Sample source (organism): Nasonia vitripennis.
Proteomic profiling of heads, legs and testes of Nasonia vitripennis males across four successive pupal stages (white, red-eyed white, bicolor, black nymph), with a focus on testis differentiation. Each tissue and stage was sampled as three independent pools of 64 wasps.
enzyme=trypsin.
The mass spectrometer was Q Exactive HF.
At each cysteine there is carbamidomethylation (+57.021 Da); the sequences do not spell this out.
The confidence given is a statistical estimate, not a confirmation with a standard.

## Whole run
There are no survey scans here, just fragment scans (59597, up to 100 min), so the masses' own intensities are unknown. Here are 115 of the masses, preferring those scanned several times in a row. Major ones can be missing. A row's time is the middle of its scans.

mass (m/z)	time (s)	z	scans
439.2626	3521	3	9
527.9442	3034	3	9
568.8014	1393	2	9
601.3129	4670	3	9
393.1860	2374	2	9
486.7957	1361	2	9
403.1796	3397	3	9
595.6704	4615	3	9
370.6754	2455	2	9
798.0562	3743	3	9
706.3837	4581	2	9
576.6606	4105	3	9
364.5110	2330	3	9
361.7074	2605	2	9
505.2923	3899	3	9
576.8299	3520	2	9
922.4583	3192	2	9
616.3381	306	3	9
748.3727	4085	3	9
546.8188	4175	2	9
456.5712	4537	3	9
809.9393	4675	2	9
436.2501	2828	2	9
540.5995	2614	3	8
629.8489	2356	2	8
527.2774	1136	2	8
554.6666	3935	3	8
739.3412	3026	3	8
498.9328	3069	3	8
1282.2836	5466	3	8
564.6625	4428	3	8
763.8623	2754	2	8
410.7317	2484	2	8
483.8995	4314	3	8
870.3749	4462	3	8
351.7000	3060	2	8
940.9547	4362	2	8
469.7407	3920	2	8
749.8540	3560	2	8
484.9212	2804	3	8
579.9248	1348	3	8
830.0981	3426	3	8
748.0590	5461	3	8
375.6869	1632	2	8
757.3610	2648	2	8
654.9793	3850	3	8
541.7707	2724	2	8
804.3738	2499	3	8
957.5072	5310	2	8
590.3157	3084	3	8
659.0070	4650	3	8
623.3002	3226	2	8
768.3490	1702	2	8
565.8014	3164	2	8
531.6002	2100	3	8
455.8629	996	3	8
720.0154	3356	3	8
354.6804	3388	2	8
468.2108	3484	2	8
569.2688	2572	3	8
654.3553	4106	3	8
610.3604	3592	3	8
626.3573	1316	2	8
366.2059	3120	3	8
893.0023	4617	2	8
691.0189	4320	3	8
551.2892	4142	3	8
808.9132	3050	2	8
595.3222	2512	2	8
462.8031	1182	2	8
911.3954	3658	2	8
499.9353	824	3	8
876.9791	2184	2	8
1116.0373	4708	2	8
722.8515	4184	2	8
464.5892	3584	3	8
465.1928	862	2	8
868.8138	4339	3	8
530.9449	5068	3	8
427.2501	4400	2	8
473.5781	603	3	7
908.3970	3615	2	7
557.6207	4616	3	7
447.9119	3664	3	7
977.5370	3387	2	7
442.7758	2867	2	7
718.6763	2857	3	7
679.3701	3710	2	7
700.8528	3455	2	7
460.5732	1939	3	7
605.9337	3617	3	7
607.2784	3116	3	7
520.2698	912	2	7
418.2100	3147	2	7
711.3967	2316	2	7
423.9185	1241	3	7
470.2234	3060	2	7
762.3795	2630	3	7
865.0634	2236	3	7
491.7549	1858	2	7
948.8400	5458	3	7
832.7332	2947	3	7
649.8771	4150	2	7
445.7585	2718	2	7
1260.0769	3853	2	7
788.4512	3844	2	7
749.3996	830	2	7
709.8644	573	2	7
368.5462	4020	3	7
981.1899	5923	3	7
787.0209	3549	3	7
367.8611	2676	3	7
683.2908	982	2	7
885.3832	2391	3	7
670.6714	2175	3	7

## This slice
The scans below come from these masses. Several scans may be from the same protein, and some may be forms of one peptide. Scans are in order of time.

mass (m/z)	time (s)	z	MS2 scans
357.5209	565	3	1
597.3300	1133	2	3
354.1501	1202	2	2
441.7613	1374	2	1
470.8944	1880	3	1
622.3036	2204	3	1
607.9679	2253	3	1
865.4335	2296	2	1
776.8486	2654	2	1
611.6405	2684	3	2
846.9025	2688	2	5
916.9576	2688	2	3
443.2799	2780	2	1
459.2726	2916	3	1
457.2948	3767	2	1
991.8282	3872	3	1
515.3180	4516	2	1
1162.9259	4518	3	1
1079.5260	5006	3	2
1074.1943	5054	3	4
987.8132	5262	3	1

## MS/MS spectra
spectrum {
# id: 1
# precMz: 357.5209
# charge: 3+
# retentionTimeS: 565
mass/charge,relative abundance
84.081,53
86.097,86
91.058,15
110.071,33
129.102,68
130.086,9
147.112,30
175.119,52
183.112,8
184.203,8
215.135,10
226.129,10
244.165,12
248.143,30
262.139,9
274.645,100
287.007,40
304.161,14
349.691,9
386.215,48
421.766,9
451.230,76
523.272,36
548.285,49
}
Assignments: y1 (175.119), y2 (304.161), y3 (451.230), y4 (548.285), y4(2+) (274.645), b3 (386.215), b4 (523.272), b4(2+) (262.139), imm H (110.071)
Possible identities:
1. TQRHPFER - secure, 99%
Source protein: Clustered mitochondria protein homolog (A0A7M7GCA3)

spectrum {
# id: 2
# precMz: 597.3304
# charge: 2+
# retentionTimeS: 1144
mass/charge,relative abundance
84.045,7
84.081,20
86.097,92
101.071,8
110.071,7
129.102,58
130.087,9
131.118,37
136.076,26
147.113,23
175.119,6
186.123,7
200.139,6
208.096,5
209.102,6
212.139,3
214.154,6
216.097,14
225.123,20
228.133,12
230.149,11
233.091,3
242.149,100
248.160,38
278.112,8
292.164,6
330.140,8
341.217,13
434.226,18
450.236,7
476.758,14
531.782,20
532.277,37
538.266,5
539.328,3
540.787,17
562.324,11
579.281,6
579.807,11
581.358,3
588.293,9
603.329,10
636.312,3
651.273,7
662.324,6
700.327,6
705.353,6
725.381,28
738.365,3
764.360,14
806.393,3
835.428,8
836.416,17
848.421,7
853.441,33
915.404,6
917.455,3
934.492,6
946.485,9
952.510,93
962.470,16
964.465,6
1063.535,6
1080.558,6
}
Assignments: y1 (147.113), y2 (248.160), y4 (434.226), y5 (562.324), y6 (725.381), y7 (853.441), y8 (952.510), y8(2+) (476.758), y9 (1080.558), y9(2+) (540.787), b2 (242.149), b3 (341.217), y1-18 (129.102), y1-17 (130.087), y2-18 (230.149), y7-18 (835.428), y7-17 (836.416), y8-18 (934.492), y9-17 (1063.535), y9-18(2+) (531.782), y9-17(2+) (532.277), b2-17 (225.123), a2 (214.154), internal KG (186.123), internal QV-28 (200.139), internal QV (228.133), internal YK (292.164), imm E-18 (84.045), imm K-17 (84.081), imm L/I (86.097), imm Q (101.071), imm Y (136.076)
Possible identities:
1. IQVQYKGETK - secure, 99%
Source protein: Heat shock 70 kDa protein cognate 4 (100114493, A0A7M6UWG2)

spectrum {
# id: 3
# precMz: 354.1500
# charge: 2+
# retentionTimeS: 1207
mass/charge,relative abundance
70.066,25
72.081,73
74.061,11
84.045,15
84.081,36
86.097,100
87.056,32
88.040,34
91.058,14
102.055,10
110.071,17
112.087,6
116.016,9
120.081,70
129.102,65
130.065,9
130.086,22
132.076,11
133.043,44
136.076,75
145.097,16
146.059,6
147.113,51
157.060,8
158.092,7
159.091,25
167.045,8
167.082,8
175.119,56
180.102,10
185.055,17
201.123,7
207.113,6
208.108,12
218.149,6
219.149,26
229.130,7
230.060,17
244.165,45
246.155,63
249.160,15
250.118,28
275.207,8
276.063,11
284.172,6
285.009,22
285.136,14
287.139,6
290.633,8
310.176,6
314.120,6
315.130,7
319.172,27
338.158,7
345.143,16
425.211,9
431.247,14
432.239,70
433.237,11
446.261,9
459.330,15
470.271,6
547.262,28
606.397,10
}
Assignments: nothing assigned
Possible identities: no reliable match

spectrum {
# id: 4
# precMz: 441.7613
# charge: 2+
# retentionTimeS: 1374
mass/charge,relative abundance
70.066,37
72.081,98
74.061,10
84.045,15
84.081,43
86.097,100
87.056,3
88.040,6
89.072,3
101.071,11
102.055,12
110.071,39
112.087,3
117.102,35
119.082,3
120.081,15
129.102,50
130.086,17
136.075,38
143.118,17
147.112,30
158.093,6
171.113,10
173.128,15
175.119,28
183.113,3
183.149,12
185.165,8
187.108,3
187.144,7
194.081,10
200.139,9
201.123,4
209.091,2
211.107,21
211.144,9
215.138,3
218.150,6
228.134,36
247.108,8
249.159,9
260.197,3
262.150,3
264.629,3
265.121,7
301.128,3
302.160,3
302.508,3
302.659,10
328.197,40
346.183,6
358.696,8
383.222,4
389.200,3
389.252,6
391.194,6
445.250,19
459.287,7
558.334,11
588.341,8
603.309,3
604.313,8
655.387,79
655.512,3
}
Assignments: y1 (175.119), y3 (346.183), y4 (445.250), y5 (558.334), y6 (655.387), y6(2+) (328.197), b2 (228.134), y1-17 (158.093), b2-17 (211.107), a2 (200.139), internal PL-28 (183.149), internal PL (211.144), imm P (70.066), imm V (72.081), imm Q-17 (84.045), imm L/I (86.097), imm N (87.056), imm Q (101.071), imm R-17 (112.087)
Possible identities:
1. VQPLVNGR - secure, 99%
Source protein: Clustered mitochondria protein homolog (A0A7M7GCA3)

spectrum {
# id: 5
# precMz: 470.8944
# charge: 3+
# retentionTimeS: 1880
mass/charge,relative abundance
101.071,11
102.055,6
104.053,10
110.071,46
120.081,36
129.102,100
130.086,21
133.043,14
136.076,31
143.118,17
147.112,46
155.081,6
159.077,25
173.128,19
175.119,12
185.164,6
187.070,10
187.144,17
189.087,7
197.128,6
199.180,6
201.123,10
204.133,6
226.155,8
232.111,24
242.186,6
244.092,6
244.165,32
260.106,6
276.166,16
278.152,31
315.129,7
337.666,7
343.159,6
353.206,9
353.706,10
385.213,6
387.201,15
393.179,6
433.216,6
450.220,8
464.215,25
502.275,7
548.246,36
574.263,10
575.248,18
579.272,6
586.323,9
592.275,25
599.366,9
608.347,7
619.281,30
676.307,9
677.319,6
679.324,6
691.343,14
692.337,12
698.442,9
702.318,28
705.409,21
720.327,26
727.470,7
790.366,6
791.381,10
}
Assignments: y1 (147.112), y2 (278.152), y3 (393.179), y4 (464.215), y5 (592.275), y6 (691.343), b3 (433.216), b4 (548.246), b5 (619.281), b6 (720.327), y1-18 (129.102), y1-17 (130.086), y5-18 (574.263), y5-17 (575.248), y6-17(2+) (337.666), b6-18 (702.318), a6 (692.337), internal QAD (315.129), imm Q (101.071), imm E (102.055), imm M (104.053), imm F (120.081)
Possible identities:
1. RFEDATVQADMK - secure, 99%
Source protein: Heat shock 70 kDa protein cognate 4 (100114493, A0A7M6UWG2)

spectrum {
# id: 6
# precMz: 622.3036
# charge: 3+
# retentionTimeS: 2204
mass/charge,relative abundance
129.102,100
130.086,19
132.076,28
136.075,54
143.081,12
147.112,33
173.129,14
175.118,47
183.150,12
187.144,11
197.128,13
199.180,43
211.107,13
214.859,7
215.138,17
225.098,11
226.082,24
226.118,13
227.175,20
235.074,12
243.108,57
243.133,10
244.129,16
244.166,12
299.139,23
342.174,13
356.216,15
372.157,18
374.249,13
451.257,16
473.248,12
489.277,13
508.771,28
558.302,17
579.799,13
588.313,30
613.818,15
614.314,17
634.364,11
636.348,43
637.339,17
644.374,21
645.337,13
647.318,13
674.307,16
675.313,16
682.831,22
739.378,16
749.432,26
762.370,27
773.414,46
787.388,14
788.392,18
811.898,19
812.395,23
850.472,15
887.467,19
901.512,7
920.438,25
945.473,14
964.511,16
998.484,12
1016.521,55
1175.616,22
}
Assignments: y1 (175.118), y3 (374.249), y4 (489.277), y5 (636.348), y6 (749.432), y7 (850.472), y8 (964.511), y10 (1175.616), y10(2+) (588.313), y11(2+) (645.337), y13(2+) (762.370), y14(2+) (811.898), b2 (243.108), b3 (342.174), y10-17(2+) (579.799), b2-18 (225.098), b2-17 (226.082), y14(2+) iso1 (812.395)
Possible identities:
1. NQVAM(diox)NPNNTIFDAKR - probable, 90%
Source protein: Heat shock 70 kDa protein cognate 4 (100114493, A0A7M6UWG2)

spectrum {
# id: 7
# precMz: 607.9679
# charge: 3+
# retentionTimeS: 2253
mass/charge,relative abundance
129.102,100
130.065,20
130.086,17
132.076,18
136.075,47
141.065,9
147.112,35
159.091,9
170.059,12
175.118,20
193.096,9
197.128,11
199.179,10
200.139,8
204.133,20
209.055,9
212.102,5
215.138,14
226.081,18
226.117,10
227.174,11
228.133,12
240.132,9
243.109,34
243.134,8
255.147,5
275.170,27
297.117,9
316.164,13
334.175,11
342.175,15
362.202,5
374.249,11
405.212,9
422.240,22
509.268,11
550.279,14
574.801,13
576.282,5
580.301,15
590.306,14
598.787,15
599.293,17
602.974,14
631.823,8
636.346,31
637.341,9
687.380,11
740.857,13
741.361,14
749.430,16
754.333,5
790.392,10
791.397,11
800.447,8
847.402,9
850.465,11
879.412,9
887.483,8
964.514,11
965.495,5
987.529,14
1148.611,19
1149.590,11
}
Assignments: y1 (175.118), y3 (374.249), y5 (636.346), y6 (749.430), y7 (850.465), y8 (964.514), y10 (1148.611), y10(2+) (574.801), y11(2+) (631.823), y13(2+) (740.857), y14(2+) (790.392), b2 (243.109), b3 (342.175), b2-17 (226.081), internal TIF (362.202), y13(2+) iso1 (741.361)
Possible identities:
1. NQVAM(ox)NPSNTIFDAKR - secure, 99%
Source protein: a variant or close relative of Heat shock 70 kDa protein cognate 4 (100114493, A0A7M6UWG2)

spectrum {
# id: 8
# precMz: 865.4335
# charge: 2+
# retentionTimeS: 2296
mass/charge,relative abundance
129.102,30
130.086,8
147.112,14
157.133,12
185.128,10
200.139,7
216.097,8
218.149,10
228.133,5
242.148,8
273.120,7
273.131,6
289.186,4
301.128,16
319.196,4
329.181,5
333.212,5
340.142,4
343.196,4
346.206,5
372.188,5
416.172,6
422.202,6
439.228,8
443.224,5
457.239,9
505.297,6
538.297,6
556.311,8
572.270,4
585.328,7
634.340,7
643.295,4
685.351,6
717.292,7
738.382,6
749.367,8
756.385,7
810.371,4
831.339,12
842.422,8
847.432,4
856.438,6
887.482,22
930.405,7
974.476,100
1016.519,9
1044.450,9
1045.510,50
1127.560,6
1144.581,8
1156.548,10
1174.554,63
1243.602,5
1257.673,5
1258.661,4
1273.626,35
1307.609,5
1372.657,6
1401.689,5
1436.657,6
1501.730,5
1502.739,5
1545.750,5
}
Assignments: y1 (147.112), y3 (333.212), y5 (505.297), y6 (634.340), y7 (749.367), y9 (974.476), y10 (1045.510), y11 (1174.554), y12 (1273.626), y13 (1401.689), b2 (185.128), b3 (242.148), b4 (329.181), b5 (457.239), b6 (556.311), b7 (685.351), b8 (756.385), y1-18 (129.102), y1-17 (130.086), y11-18 (1156.548), b5-18 (439.228), b6-18 (538.297), b8-18 (738.382), a2 (157.133), internal QV-28 (200.139), internal SQ (216.097), internal QV (228.133), internal GSQ (273.120), internal GSQV (372.188)
Possible identities:
1. ALGSQVEAPQDETASVK - secure, 99%
Source protein: Clustered mitochondria protein homolog (A0A7M7GCA3)
Probable second peptide in the scan: HYTSNNNVNIEGGDINHM(ox)TFTAK (3+), giving y2 (218.149), b2 (301.128), y3 (319.196), b6 (717.292), b7 (831.339), b8 (930.405), b9 (1044.450), y12 (1307.609)

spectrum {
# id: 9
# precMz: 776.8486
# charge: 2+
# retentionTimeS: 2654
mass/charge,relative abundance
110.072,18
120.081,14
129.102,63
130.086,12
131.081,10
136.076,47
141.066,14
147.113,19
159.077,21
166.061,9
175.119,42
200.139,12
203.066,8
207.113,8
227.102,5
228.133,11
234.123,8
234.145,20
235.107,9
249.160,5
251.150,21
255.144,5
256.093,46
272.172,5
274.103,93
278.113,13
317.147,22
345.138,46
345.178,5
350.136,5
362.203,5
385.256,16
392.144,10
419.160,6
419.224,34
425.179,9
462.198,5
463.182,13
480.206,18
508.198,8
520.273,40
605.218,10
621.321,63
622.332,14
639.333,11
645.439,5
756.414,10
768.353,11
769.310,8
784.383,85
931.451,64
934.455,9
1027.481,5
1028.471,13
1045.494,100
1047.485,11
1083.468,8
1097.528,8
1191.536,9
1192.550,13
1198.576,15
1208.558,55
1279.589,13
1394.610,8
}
Assignments: y1 (147.113), y2 (234.145), y3 (362.203), y4 (419.224), y5 (520.273), y6 (621.321), y7 (784.383), y8 (931.451), y9 (1045.494), y10 (1208.558), y11 (1279.589), y12 (1394.610), b2 (159.077), b3 (274.103), b4 (345.138), b5 (508.198), b7 (769.310), y1-18 (129.102), y1-17 (130.086), y3-17 (345.178), y9-18 (1027.481), y9-17 (1028.471), y10-17 (1191.536), b2-18 (141.066), b3-18 (256.093), b6-17 (605.218), a2 (131.081), a4 (317.147), a5 (480.206), internal SD (203.066), internal AY-28 (207.113), internal AY (235.107), internal YN (278.113), internal DAY (350.136), internal YNF (425.179), imm F (120.081), imm Y (136.076)
Possible identities:
1. ASDAYNFYTTGQSK - secure, 99%
Source protein: Clustered mitochondria protein homolog (A0A7M7GCA3)

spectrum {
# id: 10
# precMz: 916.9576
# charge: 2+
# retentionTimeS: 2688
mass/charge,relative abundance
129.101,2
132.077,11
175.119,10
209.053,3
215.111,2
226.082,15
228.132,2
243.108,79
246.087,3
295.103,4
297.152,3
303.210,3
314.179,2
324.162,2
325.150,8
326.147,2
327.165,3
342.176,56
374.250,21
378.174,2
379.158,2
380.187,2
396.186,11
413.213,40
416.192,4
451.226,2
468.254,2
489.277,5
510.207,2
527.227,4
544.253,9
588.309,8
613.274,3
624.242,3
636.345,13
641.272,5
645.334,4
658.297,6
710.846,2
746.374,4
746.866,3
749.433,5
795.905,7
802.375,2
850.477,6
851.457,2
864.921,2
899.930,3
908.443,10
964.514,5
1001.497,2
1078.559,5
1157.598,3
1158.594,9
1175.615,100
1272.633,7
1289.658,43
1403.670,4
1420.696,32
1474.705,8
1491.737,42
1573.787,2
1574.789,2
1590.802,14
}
Relative to scan 6, the neutral mass is about 31.99 Da lighter. The peaks in common include scan 6's y4, y5, y6, y7, y8, y10, y10(2+) and y11(2+). Moved by the same mass, divided by the ion's charge: that scan's y13(2+) to 746.374, y14(2+) to 795.905.
Assignments: y1 (175.119), y2 (303.210), y3 (374.250), y4 (489.277), y5 (636.345), y6 (749.433), y7 (850.477), y8 (964.514), y9 (1078.559), y10 (1175.615), y10(2+) (588.309), y11 (1289.658), y11(2+) (645.334), y12 (1420.696), y12(2+) (710.846), y13 (1491.737), y13(2+) (746.374), y14 (1590.802), y14(2+) (795.905), b2 (243.108), b3 (342.176), b4 (413.213), b5 (544.253), b6 (658.297), y10-18 (1157.598), y10-17 (1158.594), y11-17 (1272.633), y12-17 (1403.670), y13-17 (1474.705), y14-17 (1573.787), b2-17 (226.082), b3-18 (324.162), b3-17 (325.150), b4-17 (396.186), b5-17 (527.227), b6-17 (641.272), a2 (215.111), a3 (314.179), precursor-17(2+) (908.443), internal QV (228.132), internal NPN (326.147), internal VAMN (416.192), y14-17 iso1 (1574.789)
Possible identities:
1. NQVAMNPNNTIFDAKR - secure, 99%
Source protein: Heat shock 70 kDa protein cognate 4 (100114493, A0A7M6UWG2)

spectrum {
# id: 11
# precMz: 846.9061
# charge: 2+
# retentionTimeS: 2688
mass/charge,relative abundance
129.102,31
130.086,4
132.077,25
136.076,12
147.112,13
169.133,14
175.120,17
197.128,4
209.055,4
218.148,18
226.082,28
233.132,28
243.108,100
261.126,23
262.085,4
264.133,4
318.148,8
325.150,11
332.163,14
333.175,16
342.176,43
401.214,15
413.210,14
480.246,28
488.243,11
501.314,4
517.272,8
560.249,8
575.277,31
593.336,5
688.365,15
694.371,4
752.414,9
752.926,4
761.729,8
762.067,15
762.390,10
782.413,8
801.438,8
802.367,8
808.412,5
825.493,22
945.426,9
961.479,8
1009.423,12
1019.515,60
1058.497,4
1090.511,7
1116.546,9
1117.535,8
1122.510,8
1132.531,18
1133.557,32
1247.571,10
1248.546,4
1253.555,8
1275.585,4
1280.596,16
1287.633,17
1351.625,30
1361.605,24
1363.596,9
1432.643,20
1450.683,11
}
Against scan 10, the neutral mass is about 140.10 Da lighter. The peaks in common include scan 10's b2, b3 and b4. Moved by the same mass: scan 10's y12 to 1280.596 (y11 here), y13 to 1351.625 (y12 here), y14 to 1450.683 (y13 here).
Assignments: y1 (147.112), y2 (218.148), y3 (333.175), y4 (480.246), y5 (593.336), y6 (694.371), y7 (808.412), y9 (1019.515), y10 (1133.557), y11 (1280.596), y12 (1351.625), y13 (1450.683), b2 (243.108), b3 (342.176), b4 (413.210), b5 (560.249), y1-18 (129.102), y1-17 (130.086), y10-17 (1116.546), y12-64 (1287.633), b2-17 (226.082), b3-17 (325.150), internal M(ox)N (262.085), internal VAM(ox) (318.148)
Possible identities:
1. NQVAM(ox)NPNNTIFDAK - secure, 99%
Source protein: Heat shock 70 kDa protein cognate 4 (100114493, A0A7M6UWG2)

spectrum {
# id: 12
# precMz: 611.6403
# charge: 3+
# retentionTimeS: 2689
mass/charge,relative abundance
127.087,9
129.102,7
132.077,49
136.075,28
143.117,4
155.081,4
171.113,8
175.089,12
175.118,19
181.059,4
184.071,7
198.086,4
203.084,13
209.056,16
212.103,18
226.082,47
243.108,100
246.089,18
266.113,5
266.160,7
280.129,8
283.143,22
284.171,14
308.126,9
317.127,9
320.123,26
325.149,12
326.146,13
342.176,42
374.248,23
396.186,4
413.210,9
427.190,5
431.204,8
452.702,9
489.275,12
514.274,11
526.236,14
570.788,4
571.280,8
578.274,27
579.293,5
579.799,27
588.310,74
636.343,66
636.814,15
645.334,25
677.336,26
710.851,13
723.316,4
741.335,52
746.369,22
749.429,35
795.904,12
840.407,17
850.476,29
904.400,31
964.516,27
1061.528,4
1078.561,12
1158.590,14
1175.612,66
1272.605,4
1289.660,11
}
Same neutral mass as scan 10, in a different charge state and at about the same time. Shared peaks include scan 10's y9, y10, y10(2+), y11, y11(2+), y12(2+), y13(2+) and y14(2+).
Assignments: y1 (175.118), y3 (374.248), y4 (489.275), y5 (636.343), y6 (749.429), y7 (850.476), y8 (964.516), y9 (1078.561), y10 (1175.612), y10(2+) (588.310), y11 (1289.660), y11(2+) (645.334), y12(2+) (710.851), y13(2+) (746.369), y14(2+) (795.904), b2 (243.108), b3 (342.176), b4 (413.210), y9-17 (1061.528), y10-17 (1158.590), y10-17(2+) (579.799), y11-17(2+) (636.814), b2-17 (226.082), b3-17 (325.149), b4-17 (396.186), internal VA-28 (143.117), internal VA (171.113), internal AM-28 (175.089), internal AM (203.084), internal NP (212.103), internal MN (246.089), internal AMN (317.127), internal NPN (326.146), internal PNNT (427.190)
Possible identities:
1. NQVAMNPNNTIFDAKR - secure, 99%
Source protein: Heat shock 70 kDa protein cognate 4 (100114493, A0A7M6UWG2)
Probable second peptide in the scan: GDFYYFM(ox)HK (2+), giving y2 (284.171), b3 (320.123), y3 (431.204), y4 (578.274), y5 (741.335), y6 (904.400)

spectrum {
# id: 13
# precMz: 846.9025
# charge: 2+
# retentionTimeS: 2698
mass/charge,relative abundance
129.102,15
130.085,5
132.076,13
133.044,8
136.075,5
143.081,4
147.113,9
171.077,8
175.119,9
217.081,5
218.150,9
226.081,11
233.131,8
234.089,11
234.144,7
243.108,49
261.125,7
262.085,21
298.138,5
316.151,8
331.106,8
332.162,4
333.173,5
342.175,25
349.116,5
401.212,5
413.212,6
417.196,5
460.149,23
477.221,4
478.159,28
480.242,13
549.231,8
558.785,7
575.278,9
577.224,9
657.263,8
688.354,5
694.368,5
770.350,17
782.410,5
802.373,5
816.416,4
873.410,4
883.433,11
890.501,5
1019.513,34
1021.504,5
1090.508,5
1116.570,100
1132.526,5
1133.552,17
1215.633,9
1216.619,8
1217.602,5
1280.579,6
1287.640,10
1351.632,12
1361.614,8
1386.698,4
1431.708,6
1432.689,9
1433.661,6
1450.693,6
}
Same precursor as scan 11 and at about the same time. Shared peaks include that scan's y3, y4, y6, y9, y10, y11, y12 and y13.
Assignments: y1 (147.113), y2 (218.150), y3 (333.173), y4 (480.242), y6 (694.368), y9 (1019.513), y10 (1133.552), y11 (1280.579), y12 (1351.632), y13 (1450.693), b2 (243.108), b3 (342.175), b4 (413.212), y1-18 (129.102), y1-17 (130.085), y3-17 (316.151), y13-64 (1386.698), y13-18 (1432.689), y13-17 (1433.661), b2-17 (226.081), b6-17 (657.263)
Possible identities:
1. NQVAM(ox)NPNNTIFDAK - favoured, 75%
Source protein: Heat shock 70 kDa protein cognate 4 (100114493, A0A7M6UWG2), if the peptide is right

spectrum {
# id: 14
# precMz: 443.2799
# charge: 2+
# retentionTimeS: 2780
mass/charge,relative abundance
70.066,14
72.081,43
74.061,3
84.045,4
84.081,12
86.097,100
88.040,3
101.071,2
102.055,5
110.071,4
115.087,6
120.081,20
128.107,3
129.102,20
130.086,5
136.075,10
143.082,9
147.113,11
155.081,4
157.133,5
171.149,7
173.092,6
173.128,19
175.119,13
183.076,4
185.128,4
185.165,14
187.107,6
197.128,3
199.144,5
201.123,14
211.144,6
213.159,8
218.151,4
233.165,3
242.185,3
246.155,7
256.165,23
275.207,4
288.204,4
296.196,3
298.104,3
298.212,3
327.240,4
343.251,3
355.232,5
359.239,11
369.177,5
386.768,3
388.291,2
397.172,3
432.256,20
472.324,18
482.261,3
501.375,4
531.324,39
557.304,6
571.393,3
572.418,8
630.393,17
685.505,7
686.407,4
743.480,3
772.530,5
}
Assignments: y1 (175.119), y2 (288.204), y4 (432.256), y5 (531.324), y6 (630.393), y7 (743.480), b2 (143.082), b3 (256.165), b4 (355.232), a2 (115.087), a4 (327.240), internal AL-28 (157.133), internal VV-28 (171.149), internal SL-28 (173.128), internal AL (185.128), internal LV-28 (185.165), internal VV (199.144), internal SL (201.123), internal LV (213.159), imm V (72.081), imm L/I (86.097)
Possible identities:
1. AALVVGSLR - secure, 99%
Source protein: Clustered mitochondria protein homolog (A0A7M7GCA3)

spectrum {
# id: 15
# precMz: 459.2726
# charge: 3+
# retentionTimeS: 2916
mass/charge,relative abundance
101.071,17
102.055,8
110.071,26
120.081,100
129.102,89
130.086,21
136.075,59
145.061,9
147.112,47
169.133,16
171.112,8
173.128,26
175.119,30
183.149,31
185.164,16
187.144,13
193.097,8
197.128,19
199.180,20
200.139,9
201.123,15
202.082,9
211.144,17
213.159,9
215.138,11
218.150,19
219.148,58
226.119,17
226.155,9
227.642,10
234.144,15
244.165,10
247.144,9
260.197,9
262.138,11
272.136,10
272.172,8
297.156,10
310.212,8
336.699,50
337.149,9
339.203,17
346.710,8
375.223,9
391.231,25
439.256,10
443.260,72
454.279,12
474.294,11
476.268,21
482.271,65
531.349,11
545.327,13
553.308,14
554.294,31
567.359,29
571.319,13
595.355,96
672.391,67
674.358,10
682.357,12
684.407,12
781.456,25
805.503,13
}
Assignments: y1 (147.112), y2 (218.150), y4 (443.260), y5 (571.319), y6 (684.407), y7 (781.456), y7(2+) (391.231), b2 (272.136), b4 (482.271), b5 (595.355), b6(2+) (346.710), y1-18 (129.102), y1-17 (130.086), y2-18 (200.139), y2-17 (201.123), y5-17 (554.294), y8-17(2+) (439.256), a4 (454.279), a5 (567.359), internal PQA (297.156), internal PLQ (339.203), imm Q (101.071)
Possible identities:
1. DRPLLPLQPQAK - secure, 99%
Source protein: Clustered mitochondria protein homolog (A0A7M7GCA3)

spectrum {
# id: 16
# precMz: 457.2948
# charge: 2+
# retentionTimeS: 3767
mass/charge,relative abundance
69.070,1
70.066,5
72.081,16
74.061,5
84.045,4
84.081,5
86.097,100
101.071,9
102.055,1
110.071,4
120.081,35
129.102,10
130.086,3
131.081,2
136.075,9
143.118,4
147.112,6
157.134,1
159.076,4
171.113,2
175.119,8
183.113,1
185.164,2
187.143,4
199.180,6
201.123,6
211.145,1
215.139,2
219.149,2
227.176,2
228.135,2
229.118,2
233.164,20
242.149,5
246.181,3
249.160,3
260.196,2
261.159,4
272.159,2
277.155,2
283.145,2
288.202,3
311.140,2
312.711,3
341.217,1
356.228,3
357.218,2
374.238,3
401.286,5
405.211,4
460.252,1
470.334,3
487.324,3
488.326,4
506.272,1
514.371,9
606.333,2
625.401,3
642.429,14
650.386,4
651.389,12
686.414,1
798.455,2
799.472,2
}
Assignments: y1 (175.119), y2 (288.202), y3 (401.286), y4 (514.371), y5 (642.429), b2 (159.076), b3 (272.159), y5-17 (625.401), a1 (74.061), a2 (131.081), imm Q-17 (84.045), imm L/I (86.097), imm Q (101.071)
Possible identities:
1. TGIQILLR - secure, 99%
Source protein: Clustered mitochondria protein homolog (A0A7M7GCA3)

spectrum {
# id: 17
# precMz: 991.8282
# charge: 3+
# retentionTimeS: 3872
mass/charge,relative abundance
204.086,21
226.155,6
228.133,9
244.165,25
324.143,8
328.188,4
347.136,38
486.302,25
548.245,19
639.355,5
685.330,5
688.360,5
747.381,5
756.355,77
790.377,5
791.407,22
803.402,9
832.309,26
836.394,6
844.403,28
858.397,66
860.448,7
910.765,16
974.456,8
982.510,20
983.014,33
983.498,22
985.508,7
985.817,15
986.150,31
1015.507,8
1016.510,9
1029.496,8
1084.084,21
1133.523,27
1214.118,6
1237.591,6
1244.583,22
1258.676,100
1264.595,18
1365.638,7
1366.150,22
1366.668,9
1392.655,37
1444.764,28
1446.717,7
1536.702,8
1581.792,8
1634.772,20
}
Assignments: y2 (244.165), y5 (486.302), y7 (688.360), y12 (1258.676), y13 (1444.764), y14(2+) (791.407), b4 (548.245), b10 (1133.523), b12 (1392.655), b14(2+) (858.397), b21(2+) (1244.583), b24(2+) (1365.638), y2-18 (226.155), b13-18(2+) (756.355), b22-17(2+) (1264.595), precursor-18(3+) (985.817), precursor-17(3+) (986.150), internal VQ (228.133), internal HW (324.143)
Possible identities:
1. RFEDATVQADMKHWPFNVISDGGKPK - probable, 90%
Source protein: Heat shock 70 kDa protein cognate 4 (100114493, A0A7M6UWG2)

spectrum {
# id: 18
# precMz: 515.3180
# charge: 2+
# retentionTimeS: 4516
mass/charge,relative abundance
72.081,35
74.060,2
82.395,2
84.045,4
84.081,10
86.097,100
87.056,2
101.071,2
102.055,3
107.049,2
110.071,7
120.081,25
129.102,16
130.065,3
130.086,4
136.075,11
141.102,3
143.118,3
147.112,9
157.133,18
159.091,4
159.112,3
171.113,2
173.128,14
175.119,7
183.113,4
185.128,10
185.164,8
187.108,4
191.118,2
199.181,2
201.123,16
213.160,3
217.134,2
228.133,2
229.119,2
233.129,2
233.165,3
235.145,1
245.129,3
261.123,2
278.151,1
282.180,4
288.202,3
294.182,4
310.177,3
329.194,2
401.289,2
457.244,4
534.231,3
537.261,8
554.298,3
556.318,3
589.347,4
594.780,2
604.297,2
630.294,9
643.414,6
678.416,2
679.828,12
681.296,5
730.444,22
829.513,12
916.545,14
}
Assignments: y1 (175.119), y2 (288.202), y3 (401.289), y5 (643.414), y6 (730.444), y7 (829.513), y8 (916.545), b2 (201.123), b2-18 (183.113), b3-18 (282.180), a2 (173.128), internal SV-28 (159.112), internal SV (187.108), imm V (72.081), imm E-18 (84.045), imm L/I (86.097), imm E (102.055)
Possible identities:
1. ISVSELILR - secure, 99%
Source protein: Clustered mitochondria protein homolog (A0A7M7GCA3)

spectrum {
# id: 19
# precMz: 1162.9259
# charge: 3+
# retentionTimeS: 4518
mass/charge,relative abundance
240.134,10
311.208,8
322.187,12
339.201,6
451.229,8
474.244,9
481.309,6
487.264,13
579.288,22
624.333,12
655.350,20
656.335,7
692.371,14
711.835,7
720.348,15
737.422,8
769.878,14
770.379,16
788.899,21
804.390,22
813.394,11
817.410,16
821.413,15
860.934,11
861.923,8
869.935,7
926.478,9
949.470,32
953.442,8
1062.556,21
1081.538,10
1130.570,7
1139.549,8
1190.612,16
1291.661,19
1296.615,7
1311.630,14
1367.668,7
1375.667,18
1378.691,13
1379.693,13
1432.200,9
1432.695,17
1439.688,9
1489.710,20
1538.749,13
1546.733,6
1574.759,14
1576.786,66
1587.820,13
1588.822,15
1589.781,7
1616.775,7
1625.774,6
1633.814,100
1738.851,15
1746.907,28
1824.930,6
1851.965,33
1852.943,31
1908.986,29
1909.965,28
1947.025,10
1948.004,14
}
Assignments: y4 (474.244), y23(2+) (1296.615), y25(2+) (1375.667), y26(2+) (1432.200), y27(2+) (1489.710), y29(2+) (1574.759), b3 (240.134), b4 (339.201), b7 (624.333), b8 (737.422), b25-18(2+) (1291.661), a4 (311.208), y26(2+) iso1 (1432.695)
Possible identities:
1. APAVGIDLGTTYSCVGVFQHGKVEIIANDQGNR - uncertain, 60%
Source protein: Heat shock 70 kDa protein cognate 4 (100114493, A0A7M6UWG2), if the peptide is right
Probable second peptide in the scan: TAASRPAPSNQTEQVSLLGPTSTQIQEIQEFR (3+), giving y2 (322.187), y3 (451.229), b5 (487.264), y4 (579.288), b7 (655.350), y5 (692.371), y6 (821.413), y7 (949.470), y8 (1062.556), b11 (1081.538), y9 (1190.612), b13 (1311.630), y11 (1378.691), b14 (1439.688), b15 (1538.749), y13 (1576.786), b16 (1625.774), y14 (1633.814)

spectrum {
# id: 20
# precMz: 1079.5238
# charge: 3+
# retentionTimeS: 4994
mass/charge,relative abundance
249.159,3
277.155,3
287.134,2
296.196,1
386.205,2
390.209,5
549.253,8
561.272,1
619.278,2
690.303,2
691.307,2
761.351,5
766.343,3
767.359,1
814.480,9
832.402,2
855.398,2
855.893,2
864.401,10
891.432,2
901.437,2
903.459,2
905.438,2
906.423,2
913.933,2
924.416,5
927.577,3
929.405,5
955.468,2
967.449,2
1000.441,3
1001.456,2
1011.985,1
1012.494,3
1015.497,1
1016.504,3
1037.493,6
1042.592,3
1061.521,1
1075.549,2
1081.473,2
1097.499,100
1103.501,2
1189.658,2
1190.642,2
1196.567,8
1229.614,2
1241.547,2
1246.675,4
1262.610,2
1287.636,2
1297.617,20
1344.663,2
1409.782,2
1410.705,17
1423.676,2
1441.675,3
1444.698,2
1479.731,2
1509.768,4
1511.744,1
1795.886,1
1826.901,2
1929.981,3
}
Assignments: y3 (390.209), y5 (619.278), y6 (766.343), y7 (929.405), y8 (1000.441), y9 (1097.499), y9(2+) (549.253), y10 (1196.567), y11 (1297.617), y12 (1410.705), y13 (1509.768), y16 (1795.886), b5 (561.272), b6 (690.303), b7 (761.351), b8 (924.416), b9 (1037.493), b11 (1241.547), b13 (1441.675), b16(2+) (864.401), b17 (1826.901), b17(2+) (913.933), y22-18(2+) (1229.614), b13-18 (1423.676), b16-18(2+) (855.398), b16-17(2+) (855.893), b17-17(2+) (905.438), b19-18(2+) (1011.985), b19-17(2+) (1012.494), b20-18(2+) (1061.521), internal YL-28 (249.159), internal YL (277.155), internal TNA (287.134), internal VTNA (386.205)
Possible identities:
1. MKETAEAYLGM(ox)TVTNAVITVPAYFNDSQR - secure, 99%
Source protein: Heat shock 70 kDa protein cognate 4 (100114493, A0A7M6UWG2)

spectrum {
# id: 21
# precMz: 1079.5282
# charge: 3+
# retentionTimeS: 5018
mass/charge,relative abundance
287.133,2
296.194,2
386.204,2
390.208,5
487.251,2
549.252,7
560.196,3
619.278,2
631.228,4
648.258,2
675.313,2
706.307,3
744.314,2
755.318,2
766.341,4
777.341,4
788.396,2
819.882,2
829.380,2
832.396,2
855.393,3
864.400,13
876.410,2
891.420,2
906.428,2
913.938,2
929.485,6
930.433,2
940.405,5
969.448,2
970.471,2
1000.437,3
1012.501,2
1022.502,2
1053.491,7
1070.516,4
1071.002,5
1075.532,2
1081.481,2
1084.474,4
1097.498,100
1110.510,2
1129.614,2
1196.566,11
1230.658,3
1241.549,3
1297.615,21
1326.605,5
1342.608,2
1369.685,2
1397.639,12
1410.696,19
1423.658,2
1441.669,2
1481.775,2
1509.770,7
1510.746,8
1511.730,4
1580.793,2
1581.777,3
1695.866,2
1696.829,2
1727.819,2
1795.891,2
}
The same precursor as scan 20 and at about the same time. A modification may sit on another residue here, which would move the fragments between the two sites. Shared peaks include scan 20's y8, y9, y9(2+), y10, y11, y12, y13 and y16.
Assignments: y3 (390.208), y5 (619.278), y6 (766.341), y8 (1000.437), y9 (1097.498), y9(2+) (549.252), y10 (1196.566), y11 (1297.615), y12 (1410.696), y13 (1509.770), y14 (1580.793), y16 (1795.891), b6 (706.307), b7 (777.341), b8 (940.405), b9 (1053.491), b10 (1110.510), b11 (1241.549), b12 (1342.608), b13 (1441.669), b16(2+) (864.400), b17(2+) (913.938), b18(2+) (970.471), b8-64 (876.410), b13-18 (1423.658), b15-18(2+) (819.882), b16-18(2+) (855.393), internal TNA (287.133), internal VTNA (386.204)
Possible identities:
1. M(ox)KETAEAYLGMTVTNAVITVPAYFNDSQR - secure, 99%
Source protein: Heat shock 70 kDa protein cognate 4 (100114493, A0A7M6UWG2)

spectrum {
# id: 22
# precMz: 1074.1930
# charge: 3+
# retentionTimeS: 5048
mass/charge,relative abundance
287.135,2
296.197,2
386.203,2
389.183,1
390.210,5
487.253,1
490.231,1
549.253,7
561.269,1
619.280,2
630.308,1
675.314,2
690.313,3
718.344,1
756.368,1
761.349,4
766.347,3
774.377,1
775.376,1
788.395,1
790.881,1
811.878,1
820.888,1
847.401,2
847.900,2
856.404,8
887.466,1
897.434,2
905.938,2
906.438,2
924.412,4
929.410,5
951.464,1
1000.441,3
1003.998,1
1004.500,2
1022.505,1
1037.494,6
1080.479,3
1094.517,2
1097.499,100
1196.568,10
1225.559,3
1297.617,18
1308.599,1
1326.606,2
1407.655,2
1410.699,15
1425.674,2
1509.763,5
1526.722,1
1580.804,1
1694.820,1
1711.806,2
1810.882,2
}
Relative to scan 20, the neutral mass is about 15.99 Da lighter. The peaks in common include scan 20's y7, y8, y9, y9(2+), y10, y11, y12 and y13. Moved by the same mass, divided by the ion's charge: that scan's b11 to 1225.559, b13 to 1425.674, b16(2+) to 856.404, b17 to 1810.882, b17(2+) to 905.938.
Assignments: y3 (390.210), y5 (619.280), y6 (766.347), y7 (929.410), y8 (1000.441), y9 (1097.499), y9(2+) (549.253), y10 (1196.568), y11 (1297.617), y12 (1410.699), y13 (1509.763), y14 (1580.804), b3 (389.183), b4 (490.231), b5 (561.269), b6 (690.313), b7 (761.349), b8 (924.412), b9 (1037.494), b10 (1094.517), b11 (1225.559), b12 (1326.606), b13 (1425.674), b14 (1526.722), b15(2+) (820.888), b16 (1711.806), b16(2+) (856.404), b17 (1810.882), b17(2+) (905.938), y9-17 (1080.479), b12-18 (1308.599), b13-18 (1407.655), b15-18(2+) (811.878), b16-18(2+) (847.401), b19-18(2+) (1003.998), b19-17(2+) (1004.500), internal TNA (287.135), internal VTNA (386.203), b16-18(2+) iso1 (847.900), b17(2+) iso1 (906.438)
Possible identities:
1. MKETAEAYLGMTVTNAVITVPAYFNDSQR - secure, 99%
Source protein: Heat shock 70 kDa protein cognate 4 (100114493, A0A7M6UWG2)

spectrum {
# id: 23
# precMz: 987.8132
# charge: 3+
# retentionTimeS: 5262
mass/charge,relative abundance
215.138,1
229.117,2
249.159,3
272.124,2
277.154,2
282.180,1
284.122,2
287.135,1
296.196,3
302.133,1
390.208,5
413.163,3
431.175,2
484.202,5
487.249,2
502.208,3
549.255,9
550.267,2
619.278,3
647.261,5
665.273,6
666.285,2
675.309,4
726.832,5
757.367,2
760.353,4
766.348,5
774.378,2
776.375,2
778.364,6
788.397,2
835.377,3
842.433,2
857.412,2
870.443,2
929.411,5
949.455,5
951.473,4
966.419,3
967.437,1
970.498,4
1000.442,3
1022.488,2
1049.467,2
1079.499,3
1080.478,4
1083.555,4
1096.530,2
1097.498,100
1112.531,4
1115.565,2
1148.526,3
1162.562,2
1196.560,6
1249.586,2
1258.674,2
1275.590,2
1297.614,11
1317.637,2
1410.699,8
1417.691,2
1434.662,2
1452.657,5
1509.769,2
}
Compared with scan 22, the neutral mass is about 259.14 Da lighter. Recurring here: that scan's y7, y8, y9, y9(2+), y10, y11, y12 and y13. Moved by the same mass: that scan's b5 to 302.133 (b3 here), b6 to 431.175 (b4 here), b7 to 502.208 (b5 here), b8 to 665.273 (b6 here), b9 to 778.364 (b7 here).
Assignments: y3 (390.208), y5 (619.278), y6 (766.348), y7 (929.411), y8 (1000.442), y9 (1097.498), y9(2+) (549.255), y10 (1196.560), y11 (1297.614), y12 (1410.699), y13 (1509.769), b3 (302.133), b4 (431.175), b5 (502.208), b6 (665.273), b7 (778.364), b8 (835.377), b9 (966.419), b14 (1452.657), y9-18 (1079.499), y9-17 (1080.478), b3-18 (284.122), b4-18 (413.163), b5-18 (484.202), b6-18 (647.261), b7-18 (760.353), b10-18 (1049.467), b11-18 (1148.526), b12-18 (1249.586), b14-18 (1434.662), internal IT (215.138), internal YL-28 (249.159), internal AEA (272.124), internal YL (277.154), internal TNA (287.135)
Possible identities:
1. ETAEAYLGMTVTNAVITVPAYFNDSQR - secure, 99%
Source protein: Heat shock 70 kDa protein cognate 4 (100114493, A0A7M6UWG2)

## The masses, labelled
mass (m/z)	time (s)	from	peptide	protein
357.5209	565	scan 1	TQRHPFER	Clustered mitochondria protein homolog (A0A7M7GCA3)
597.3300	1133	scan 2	IQVQYKGETK	Heat shock 70 kDa protein cognate 4 (A0A7M6UWG2)
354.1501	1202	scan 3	not assigned	-
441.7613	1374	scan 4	VQPLVNGR	Clustered mitochondria protein homolog (A0A7M7GCA3)
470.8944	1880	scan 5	RFEDATVQADMK	Heat shock 70 kDa protein cognate 4 (A0A7M6UWG2)
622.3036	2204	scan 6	NQVAM(diox)NPNNTIFDAKR	Heat shock 70 kDa protein cognate 4 (A0A7M6UWG2)
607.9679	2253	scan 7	NQVAM(ox)NPSNTIFDAKR	a variant or close relative of Heat shock 70 kDa protein cognate 4 (A0A7M6UWG2)
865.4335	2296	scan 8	ALGSQVEAPQDETASVK	Clustered mitochondria protein homolog (A0A7M7GCA3)
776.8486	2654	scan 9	ASDAYNFYTTGQSK	Clustered mitochondria protein homolog (A0A7M7GCA3)
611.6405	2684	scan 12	NQVAMNPNNTIFDAKR	Heat shock 70 kDa protein cognate 4 (A0A7M6UWG2)
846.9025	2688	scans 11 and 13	NQVAM(ox)NPNNTIFDAK	Heat shock 70 kDa protein cognate 4 (A0A7M6UWG2)
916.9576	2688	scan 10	NQVAMNPNNTIFDAKR	Heat shock 70 kDa protein cognate 4 (A0A7M6UWG2)
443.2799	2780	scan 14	AALVVGSLR	Clustered mitochondria protein homolog (A0A7M7GCA3)
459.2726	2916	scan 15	DRPLLPLQPQAK	Clustered mitochondria protein homolog (A0A7M7GCA3)
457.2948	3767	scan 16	TGIQILLR	Clustered mitochondria protein homolog (A0A7M7GCA3)
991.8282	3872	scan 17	RFEDATVQADMKHWPFNVISDGGKPK	Heat shock 70 kDa protein cognate 4 (A0A7M6UWG2)
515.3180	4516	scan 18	ISVSELILR	Clustered mitochondria protein homolog (A0A7M7GCA3)
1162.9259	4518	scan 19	APAVGIDLGTTYSCVGVFQHGKVEIIANDQGNR (uncertain)	Heat shock 70 kDa protein cognate 4 (A0A7M6UWG2), if the peptide is right
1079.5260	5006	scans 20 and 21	M(ox)KETAEAYLGMTVTNAVITVPAYFNDSQR	Heat shock 70 kDa protein cognate 4 (A0A7M6UWG2)
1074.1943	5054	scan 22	MKETAEAYLGMTVTNAVITVPAYFNDSQR	Heat shock 70 kDa protein cognate 4 (A0A7M6UWG2)
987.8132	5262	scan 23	ETAEAYLGMTVTNAVITVPAYFNDSQR	Heat shock 70 kDa protein cognate 4 (A0A7M6UWG2)

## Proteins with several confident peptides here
- Scans 1, 4, 8, 9, 14, 15, 16 and 18: 8 peptides of Clustered mitochondria protein homolog (A0A7M7GCA3). These scans cover residues 2-26, 252-263, 361-368, 782-790, 889-897, 1019-1026 and 1057-1070 of its 1373 residues.
- Scans 2, 5, 6, 7, 10, 11, 12, 17, 20, 21, 22 and 23: 8 peptides of Heat shock 70 kDa protein cognate 4 (100114493, A0A7M6UWG2) or of its close relatives. Scans 13 and 19 may belong here too.